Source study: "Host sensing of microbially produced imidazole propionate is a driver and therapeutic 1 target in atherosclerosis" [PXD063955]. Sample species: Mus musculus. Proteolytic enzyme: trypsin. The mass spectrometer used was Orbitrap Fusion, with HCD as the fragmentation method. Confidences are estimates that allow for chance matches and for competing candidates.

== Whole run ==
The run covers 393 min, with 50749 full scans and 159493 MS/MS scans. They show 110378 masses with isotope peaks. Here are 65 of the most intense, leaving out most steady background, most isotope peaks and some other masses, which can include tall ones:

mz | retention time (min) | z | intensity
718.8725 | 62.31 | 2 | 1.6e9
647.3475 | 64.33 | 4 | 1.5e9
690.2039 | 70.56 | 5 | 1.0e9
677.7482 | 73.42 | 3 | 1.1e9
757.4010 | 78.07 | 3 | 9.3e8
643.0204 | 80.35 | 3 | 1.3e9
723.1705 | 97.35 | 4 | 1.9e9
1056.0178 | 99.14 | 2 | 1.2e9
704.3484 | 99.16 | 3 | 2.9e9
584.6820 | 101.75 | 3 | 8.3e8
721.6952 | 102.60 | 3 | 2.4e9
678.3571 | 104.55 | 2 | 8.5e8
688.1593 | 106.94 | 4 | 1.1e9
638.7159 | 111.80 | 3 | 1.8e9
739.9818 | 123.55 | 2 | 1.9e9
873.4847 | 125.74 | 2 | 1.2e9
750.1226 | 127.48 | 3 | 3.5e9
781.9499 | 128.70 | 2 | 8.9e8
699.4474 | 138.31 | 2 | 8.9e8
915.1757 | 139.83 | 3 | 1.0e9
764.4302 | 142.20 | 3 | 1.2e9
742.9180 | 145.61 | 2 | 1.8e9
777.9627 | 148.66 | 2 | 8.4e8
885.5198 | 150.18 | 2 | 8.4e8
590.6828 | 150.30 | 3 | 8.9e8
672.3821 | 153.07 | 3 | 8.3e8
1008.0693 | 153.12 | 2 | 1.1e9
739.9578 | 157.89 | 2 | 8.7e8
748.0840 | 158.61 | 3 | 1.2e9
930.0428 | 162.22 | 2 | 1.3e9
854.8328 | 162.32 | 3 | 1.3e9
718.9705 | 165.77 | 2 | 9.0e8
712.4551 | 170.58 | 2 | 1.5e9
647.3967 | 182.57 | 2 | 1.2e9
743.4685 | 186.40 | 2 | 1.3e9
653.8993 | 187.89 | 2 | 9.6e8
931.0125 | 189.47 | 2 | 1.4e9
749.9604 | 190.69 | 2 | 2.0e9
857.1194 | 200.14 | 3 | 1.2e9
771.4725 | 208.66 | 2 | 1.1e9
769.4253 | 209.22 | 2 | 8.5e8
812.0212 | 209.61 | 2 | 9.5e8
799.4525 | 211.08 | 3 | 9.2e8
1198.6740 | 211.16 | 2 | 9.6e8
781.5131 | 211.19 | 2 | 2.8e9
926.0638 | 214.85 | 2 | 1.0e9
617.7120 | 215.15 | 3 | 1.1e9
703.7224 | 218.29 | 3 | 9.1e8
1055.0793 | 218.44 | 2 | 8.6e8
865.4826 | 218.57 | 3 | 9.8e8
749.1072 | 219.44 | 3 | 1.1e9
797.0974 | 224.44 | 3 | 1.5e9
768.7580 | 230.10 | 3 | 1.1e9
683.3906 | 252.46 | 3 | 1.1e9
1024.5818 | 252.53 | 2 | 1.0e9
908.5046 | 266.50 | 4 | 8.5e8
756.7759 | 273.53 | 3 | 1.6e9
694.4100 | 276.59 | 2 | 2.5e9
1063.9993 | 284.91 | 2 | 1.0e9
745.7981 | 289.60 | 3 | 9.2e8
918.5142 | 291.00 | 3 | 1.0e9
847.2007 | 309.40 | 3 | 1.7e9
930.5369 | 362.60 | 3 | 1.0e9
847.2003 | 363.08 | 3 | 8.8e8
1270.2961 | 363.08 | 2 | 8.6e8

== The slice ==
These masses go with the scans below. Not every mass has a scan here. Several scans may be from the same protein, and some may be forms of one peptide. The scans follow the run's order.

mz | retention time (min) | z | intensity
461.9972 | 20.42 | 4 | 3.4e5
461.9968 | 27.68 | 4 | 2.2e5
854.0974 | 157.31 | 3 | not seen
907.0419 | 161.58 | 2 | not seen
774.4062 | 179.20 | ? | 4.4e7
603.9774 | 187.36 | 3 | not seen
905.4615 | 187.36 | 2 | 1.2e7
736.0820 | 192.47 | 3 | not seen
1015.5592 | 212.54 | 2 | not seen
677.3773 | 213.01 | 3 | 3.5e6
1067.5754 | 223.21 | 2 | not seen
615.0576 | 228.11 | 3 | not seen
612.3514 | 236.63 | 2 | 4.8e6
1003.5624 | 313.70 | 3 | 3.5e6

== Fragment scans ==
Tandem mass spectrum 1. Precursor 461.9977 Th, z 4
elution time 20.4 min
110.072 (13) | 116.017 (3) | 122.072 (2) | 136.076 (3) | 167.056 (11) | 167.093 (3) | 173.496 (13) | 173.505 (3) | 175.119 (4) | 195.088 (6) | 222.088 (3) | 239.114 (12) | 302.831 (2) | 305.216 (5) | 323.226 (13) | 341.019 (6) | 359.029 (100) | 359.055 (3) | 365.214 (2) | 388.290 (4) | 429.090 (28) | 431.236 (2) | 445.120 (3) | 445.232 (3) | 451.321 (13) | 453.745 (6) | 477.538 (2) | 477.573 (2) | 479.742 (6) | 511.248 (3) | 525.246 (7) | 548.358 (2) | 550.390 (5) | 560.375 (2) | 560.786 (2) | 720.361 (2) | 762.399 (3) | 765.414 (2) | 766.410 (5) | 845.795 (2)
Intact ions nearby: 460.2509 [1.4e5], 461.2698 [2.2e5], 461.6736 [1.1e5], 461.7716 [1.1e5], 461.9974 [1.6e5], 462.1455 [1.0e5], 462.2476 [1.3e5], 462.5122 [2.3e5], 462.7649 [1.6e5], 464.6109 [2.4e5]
First choice: [TMTpro]-THVSC[Carbamidomethyl]C[Carbamidomethyl]VM[Oxidation]VK[TMTpro] (good)
From: DNA polymerase alpha catalytic subunit (Pola1, P33609)
Identified fragments: y1 (451.321), imm(H) (110.072), b6(2+) (525.246), y2 (550.390), whole tag (305.216), b5(2+) (445.232), b4(2+) (365.214), y9(2+) (720.361)

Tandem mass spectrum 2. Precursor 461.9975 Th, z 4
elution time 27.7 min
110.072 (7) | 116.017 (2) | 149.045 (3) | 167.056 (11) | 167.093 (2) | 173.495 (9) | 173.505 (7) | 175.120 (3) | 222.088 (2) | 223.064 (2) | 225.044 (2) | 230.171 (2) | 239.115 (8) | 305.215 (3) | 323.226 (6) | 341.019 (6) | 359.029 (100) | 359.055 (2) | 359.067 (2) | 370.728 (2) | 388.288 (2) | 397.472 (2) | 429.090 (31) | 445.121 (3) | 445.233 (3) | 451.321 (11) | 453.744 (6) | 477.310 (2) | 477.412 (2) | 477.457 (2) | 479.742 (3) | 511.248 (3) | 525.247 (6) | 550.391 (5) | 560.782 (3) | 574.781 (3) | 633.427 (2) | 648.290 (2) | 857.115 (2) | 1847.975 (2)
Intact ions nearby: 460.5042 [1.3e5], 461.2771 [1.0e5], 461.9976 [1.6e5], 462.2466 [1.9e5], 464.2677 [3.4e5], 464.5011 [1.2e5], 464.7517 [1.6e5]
The same precursor as scan 1, but 7 min later. Shared peaks include that scan's b5(2+), b6(2+), y1 and y2.
First choice: [TMTpro]-THVSC[Carbamidomethyl]C[Carbamidomethyl]VM[Oxidation]VK[TMTpro] (good)
From: DNA polymerase alpha catalytic subunit (Pola1, P33609)
Identified fragments: y1 (451.321), imm(H) (110.072), b6(2+) (525.247), y2 (550.391), whole tag (305.215), b5(2+) (445.233), b7(2+) (574.781), y3-CH4SO (633.427)

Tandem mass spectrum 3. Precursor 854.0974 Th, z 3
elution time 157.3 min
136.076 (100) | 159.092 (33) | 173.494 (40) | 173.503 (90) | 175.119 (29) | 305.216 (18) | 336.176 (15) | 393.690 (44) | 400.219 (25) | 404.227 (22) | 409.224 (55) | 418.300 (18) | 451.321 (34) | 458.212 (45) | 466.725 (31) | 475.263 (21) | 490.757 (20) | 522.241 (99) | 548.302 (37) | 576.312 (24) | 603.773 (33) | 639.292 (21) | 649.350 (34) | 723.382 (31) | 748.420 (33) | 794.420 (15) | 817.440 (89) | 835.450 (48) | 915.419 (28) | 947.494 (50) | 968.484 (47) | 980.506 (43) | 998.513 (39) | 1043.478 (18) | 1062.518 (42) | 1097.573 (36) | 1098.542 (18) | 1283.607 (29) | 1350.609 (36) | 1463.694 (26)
First choice: [TMTpro]-AGDTVSYVIC[Carbamidomethyl]QDGSNLTATQR (good)
From: DNA polymerase alpha catalytic subunit (Pola1, P33609)
Identified fragments: imm(Y) (136.076), b6-H2O (817.440), y9 (947.494), b6 (835.450), b7-H2O (980.506), y10 (1062.518), b7 (998.513), b3 (548.302), y12 (1350.609), b8 (1097.573), b4 (649.350), b5 (748.420), y1 (175.119), y13 (1463.694), internal NLTA (400.219), y5 (576.312), y3 (404.227), y4 (475.263), whole tag (305.216)

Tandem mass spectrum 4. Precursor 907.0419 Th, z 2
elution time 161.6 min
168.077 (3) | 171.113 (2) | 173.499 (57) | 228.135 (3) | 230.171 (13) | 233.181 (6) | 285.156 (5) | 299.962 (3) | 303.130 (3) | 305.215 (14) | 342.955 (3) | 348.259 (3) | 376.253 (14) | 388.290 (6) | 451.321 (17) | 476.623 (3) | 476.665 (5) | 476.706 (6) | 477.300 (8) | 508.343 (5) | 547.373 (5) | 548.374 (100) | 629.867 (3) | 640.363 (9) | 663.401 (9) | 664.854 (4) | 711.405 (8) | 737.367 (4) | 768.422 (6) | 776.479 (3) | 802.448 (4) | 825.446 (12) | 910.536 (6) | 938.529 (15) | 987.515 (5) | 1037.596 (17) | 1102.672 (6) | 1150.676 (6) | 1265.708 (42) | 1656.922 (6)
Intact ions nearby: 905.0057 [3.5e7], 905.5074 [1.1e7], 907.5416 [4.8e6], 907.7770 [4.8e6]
First choice: [TMTpro]-ATYAGGLVLDPK[TMTpro] (firm)
From: DNA polymerase alpha catalytic subunit (Pola1, P33609)
Identified fragments: y2 (548.374), b10 (1265.708), y1 (451.321), b8 (1037.596), b7 (938.529), b1 (376.253), whole tag (305.215), b6 (825.446), y3 (663.401), b3 (640.363), b2 (477.300), b4 (711.405), y8 (1102.672), a7 (910.536), b5 (768.422), b9 (1150.676), y4 (776.479), internal GGL (228.135), a1 (348.259), internal GL (171.113)

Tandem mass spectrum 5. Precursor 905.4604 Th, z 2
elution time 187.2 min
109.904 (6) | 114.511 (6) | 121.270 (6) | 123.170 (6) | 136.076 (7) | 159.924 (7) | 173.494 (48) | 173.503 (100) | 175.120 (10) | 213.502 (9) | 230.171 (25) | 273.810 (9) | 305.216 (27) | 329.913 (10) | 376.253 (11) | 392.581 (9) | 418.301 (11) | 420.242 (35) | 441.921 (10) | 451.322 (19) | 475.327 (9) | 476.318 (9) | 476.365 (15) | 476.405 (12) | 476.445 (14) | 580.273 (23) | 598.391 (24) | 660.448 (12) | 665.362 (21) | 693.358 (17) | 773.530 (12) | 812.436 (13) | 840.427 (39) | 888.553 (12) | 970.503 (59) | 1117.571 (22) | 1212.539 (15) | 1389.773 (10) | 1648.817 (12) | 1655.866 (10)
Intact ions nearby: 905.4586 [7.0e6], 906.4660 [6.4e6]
First choice: [TMTpro]-DC[Carbamidomethyl]IFPC[Carbamidomethyl]DFK[TMTpro] (firm)
From: DNA polymerase alpha catalytic subunit (Pola1, P33609)
Identified fragments: y5 (970.503), b4 (840.427), b1 (420.242), whole tag (305.216), y2 (598.391), b2 (580.273), y6 (1117.571), a3 (665.362), y1 (451.322), b3 (693.358), b7 (1212.539), a4 (812.436)

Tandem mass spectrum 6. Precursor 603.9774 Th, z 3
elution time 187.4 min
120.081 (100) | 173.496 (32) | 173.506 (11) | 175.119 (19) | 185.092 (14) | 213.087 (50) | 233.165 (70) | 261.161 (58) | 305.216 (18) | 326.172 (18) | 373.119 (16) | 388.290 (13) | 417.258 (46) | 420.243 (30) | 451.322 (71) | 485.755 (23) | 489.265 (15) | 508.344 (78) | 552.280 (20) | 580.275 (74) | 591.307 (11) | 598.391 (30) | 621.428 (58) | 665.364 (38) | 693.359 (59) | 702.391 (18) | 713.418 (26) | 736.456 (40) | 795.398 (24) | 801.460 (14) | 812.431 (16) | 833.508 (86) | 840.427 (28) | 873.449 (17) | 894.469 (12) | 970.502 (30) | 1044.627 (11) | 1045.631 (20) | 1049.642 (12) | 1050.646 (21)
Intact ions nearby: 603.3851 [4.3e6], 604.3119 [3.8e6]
The same neutral mass as scan 5, at another charge and at about the same time. Shared peaks include scan 5's b1, b2, b3, b4, y1, y2 and y5.
First choice: [TMTpro]-DC[Carbamidomethyl]IFPC[Carbamidomethyl]DFK[TMTpro] (firm)
From: DNA polymerase alpha catalytic subunit (Pola1, P33609)
Identified fragments: imm(F) (120.081), b2 (580.275), y1 (451.322), internal IF-CO (233.165), b3 (693.359), internal IF (261.161), a3 (665.364), b1 (420.243), y2 (598.391), y5 (970.502), b4 (840.427), y3 (713.418), y5(2+) (485.755), a2 (552.280), whole tag (305.216), y4 (873.449), internal PC[Carbamidomethyl]D (373.119), a4 (812.431)

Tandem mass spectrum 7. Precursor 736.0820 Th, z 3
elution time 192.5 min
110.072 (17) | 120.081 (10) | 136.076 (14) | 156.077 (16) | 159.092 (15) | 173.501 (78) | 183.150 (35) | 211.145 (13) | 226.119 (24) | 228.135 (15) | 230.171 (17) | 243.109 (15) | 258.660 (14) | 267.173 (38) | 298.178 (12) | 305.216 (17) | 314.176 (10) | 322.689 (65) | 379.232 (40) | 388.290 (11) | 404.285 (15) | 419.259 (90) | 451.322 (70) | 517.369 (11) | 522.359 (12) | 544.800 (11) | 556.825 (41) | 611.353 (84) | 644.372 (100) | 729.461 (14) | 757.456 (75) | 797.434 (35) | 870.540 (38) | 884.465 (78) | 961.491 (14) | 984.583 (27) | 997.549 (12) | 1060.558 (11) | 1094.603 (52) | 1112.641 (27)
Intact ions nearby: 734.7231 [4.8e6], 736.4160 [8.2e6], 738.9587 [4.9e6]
First choice: [TMTpro]-NPQLLNQPISWC[Carbamidomethyl]K[TMTpro] (firm)
From: DNA polymerase alpha catalytic subunit (Pola1, P33609)
Identified fragments: b3 (644.372), b1 (419.259), y2 (611.353), y4 (884.465), b4 (757.456), y1 (451.322), y6 (1094.603), b5 (870.540), y3 (797.434), internal PI-CO (183.150), b6 (984.583), b7 (1112.641), internal PQ (226.119), whole tag (305.216), internal LN (228.135), internal NQ (243.109), imm(W) (159.092), a4 (729.461), internal PI (211.145), y5 (997.549), internal PIS (298.178)

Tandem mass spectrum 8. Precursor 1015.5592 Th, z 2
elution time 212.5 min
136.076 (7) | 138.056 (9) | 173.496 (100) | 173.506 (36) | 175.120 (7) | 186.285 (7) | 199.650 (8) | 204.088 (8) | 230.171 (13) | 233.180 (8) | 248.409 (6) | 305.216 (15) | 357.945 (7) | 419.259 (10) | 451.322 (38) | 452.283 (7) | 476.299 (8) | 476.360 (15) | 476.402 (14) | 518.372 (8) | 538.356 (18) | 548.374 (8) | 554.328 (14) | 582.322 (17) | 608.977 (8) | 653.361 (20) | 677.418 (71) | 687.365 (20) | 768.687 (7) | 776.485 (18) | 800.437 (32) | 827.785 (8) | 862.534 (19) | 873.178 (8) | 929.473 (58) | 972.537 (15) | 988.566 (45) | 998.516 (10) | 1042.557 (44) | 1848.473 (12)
First choice: [TMTpro]-NYAFEIPDVPEK[TMTpro] (firm)
From: DNA polymerase alpha catalytic subunit (Pola1, P33609)
Identified fragments: y3 (677.418), b5 (929.473), y6 (988.566), b6 (1042.557), y1 (451.322), b4 (800.437), b3 (653.361), y4 (776.485), b2 (582.322), whole tag (305.216), a2 (554.328), b1 (419.259), imm(Y) (136.076)

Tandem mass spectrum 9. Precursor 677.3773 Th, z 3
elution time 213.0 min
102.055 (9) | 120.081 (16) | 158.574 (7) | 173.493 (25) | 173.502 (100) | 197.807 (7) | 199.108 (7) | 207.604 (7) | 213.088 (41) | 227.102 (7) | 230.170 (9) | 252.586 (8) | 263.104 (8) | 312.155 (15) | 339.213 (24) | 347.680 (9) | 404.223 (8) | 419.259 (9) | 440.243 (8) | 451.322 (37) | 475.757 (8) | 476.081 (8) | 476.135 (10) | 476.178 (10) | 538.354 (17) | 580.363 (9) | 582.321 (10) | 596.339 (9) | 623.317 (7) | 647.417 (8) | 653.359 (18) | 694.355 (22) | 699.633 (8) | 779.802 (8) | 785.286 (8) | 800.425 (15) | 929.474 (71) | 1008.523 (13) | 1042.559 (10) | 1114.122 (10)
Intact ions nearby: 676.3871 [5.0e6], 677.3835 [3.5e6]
Same neutral mass as scan 8, in a different charge state and at about the same time. The peaks in common include scan 8's b1, b2, b3, b4, b5, b6 and y1.
First choice: [TMTpro]-NYAFEIPDVPEK[TMTpro] (firm)
From: DNA polymerase alpha catalytic subunit (Pola1, P33609)
Identified fragments: b5 (929.474), y1 (451.322), y3(2+) (339.213), b3 (653.359), imm(F) (120.081), internal PDV (312.155), b4 (800.425), b2 (582.321), b6 (1042.559), imm(E) (102.055), b1 (419.259), y2 (580.363)

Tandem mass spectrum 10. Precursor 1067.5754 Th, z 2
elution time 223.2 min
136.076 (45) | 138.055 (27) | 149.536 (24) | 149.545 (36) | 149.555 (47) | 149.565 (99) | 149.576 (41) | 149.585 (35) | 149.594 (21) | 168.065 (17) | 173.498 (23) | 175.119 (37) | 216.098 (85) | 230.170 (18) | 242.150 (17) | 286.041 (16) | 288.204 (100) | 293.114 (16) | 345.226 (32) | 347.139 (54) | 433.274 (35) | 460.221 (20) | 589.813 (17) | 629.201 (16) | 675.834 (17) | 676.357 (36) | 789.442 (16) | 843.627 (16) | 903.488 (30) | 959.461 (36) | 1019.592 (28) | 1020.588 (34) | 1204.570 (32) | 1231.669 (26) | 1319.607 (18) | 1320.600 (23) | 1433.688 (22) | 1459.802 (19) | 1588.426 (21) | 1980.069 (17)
First choice: [TMTpro]-QQDLNPDLVLQYDIR (firm)
From: DNA polymerase alpha catalytic subunit (Pola1, P33609)
Identified fragments: y2 (288.204), imm(Y) (136.076), y1 (175.119), b3 (676.357), b1 (433.274), y8+i (1020.588), b5 (903.488), y8 (1019.592), y10 (1231.669), b4 (789.442)

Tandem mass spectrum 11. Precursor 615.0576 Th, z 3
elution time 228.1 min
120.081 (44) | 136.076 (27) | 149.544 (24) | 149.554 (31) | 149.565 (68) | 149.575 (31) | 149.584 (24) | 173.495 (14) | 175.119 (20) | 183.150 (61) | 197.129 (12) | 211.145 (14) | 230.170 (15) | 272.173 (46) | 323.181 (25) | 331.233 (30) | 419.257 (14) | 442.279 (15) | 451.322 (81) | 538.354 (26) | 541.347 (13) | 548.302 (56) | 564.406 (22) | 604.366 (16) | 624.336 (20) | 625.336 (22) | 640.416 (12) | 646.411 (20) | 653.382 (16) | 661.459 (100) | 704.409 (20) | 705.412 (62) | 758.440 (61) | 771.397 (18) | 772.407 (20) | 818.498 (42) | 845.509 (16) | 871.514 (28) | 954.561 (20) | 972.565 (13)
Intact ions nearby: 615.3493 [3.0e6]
First choice: [TMTpro]-NEPLLTPIPLK[TMTpro] (firm)
From: DNA polymerase alpha catalytic subunit (Pola1, P33609)
Identified fragments: y3 (661.459), y1 (451.322), b4 (758.440), b2 (548.302), y3(2+) (331.233), y2 (564.406), b6-H2O (954.561), b1 (419.257), b6 (972.565)

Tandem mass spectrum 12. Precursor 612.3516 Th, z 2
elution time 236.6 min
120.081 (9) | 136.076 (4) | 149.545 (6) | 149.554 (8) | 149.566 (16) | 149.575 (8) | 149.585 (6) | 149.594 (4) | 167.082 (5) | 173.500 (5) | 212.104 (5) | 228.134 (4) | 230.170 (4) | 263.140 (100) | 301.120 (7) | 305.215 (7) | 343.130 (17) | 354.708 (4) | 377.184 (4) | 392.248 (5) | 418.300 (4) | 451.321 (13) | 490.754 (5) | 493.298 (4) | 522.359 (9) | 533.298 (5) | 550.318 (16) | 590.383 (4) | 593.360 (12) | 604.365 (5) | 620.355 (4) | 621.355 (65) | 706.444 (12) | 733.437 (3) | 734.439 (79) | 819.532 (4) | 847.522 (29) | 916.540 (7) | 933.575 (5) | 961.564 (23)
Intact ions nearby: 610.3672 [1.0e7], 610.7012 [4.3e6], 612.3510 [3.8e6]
First choice: [TMTpro]-STGALLNPF (firm)
From: DNA polymerase alpha catalytic subunit (Pola1, P33609)
Identified fragments: y2 (263.140), b5 (734.439), b4 (621.355), b6 (847.522), b7 (961.564), b3 (550.318), a5 (706.444), a4 (593.360), imm(F) (120.081), whole tag (305.215), a7 (933.575), b1 (392.248), internal NP (212.104), internal LN (228.134), a6 (819.532), y3 (377.184), b2 (493.298)

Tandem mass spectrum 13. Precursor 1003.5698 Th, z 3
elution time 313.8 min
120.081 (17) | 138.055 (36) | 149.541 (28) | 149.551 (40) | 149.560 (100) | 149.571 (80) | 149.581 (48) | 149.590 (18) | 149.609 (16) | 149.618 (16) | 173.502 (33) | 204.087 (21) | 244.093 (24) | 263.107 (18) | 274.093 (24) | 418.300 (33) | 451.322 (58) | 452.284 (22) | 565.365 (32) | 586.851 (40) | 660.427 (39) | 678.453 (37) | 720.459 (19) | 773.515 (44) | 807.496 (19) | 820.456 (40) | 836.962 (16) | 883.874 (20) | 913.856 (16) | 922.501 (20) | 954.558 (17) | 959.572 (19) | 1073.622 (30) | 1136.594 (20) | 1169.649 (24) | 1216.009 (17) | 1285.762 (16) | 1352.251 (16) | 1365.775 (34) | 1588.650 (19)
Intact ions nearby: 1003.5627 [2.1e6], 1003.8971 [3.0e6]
First choice: [TMTpro]-LIEIGENVLNGSVPVSQFEINK[TMTpro] at M+1 (fair); [TMTpro]-LIEIGENVLN[Deamidated]GSVPVSQFEINK[TMTpro] (speculative)
The extra dalton could be deamidation or an isotope peak.
From: DNA polymerase alpha catalytic subunit (Pola1, P33609)
Identified fragments under the best match: y1 (451.322), b4 (773.515), b3 (660.427), y3 (678.453), y9 (1365.775), b1 (418.300), y2 (565.365), b7 (1073.622), y7 (1169.649), y4 (807.496), b6 (959.572), imm(F) (120.081), y5 (954.558), b9 (1285.762)

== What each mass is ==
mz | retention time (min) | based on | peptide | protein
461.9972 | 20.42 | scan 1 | [TMTpro]-THVSC[Carbamidomethyl]C[Carbamidomethyl]VM[Oxidation]VK[TMTpro] | Pola1
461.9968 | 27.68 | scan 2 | [TMTpro]-THVSC[Carbamidomethyl]C[Carbamidomethyl]VM[Oxidation]VK[TMTpro] | Pola1
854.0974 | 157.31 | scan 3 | [TMTpro]-AGDTVSYVIC[Carbamidomethyl]QDGSNLTATQR | Pola1
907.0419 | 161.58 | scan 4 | [TMTpro]-ATYAGGLVLDPK[TMTpro] | Pola1
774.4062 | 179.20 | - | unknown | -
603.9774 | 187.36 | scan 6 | [TMTpro]-DC[Carbamidomethyl]IFPC[Carbamidomethyl]DFK[TMTpro] | Pola1
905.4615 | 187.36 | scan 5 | [TMTpro]-DC[Carbamidomethyl]IFPC[Carbamidomethyl]DFK[TMTpro] | Pola1
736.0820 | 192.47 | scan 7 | [TMTpro]-NPQLLNQPISWC[Carbamidomethyl]K[TMTpro] | Pola1
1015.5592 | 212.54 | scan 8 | [TMTpro]-NYAFEIPDVPEK[TMTpro] | Pola1
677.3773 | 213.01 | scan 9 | [TMTpro]-NYAFEIPDVPEK[TMTpro] | Pola1
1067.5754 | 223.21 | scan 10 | [TMTpro]-QQDLNPDLVLQYDIR | Pola1
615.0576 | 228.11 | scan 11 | [TMTpro]-NEPLLTPIPLK[TMTpro] | Pola1
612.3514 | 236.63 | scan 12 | [TMTpro]-STGALLNPF | Pola1
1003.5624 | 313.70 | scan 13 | [TMTpro]-LIEIGENVLNGSVPVSQFEINK[TMTpro] at M+1 (uncertain) | Pola1

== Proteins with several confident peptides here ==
- Scans 1, 2, 3, 4, 5, 6, 7, 8, 9, 10, 11, 12 and 13: 10 peptides of DNA polymerase alpha catalytic subunit (Pola1, P33609). These scans cover residues 192-200, 220-230, 376-385, 442-453, 507-519, 595-603, 841-852, 935-949, 1120-1141 and 1175-1195 of its 1465 residues.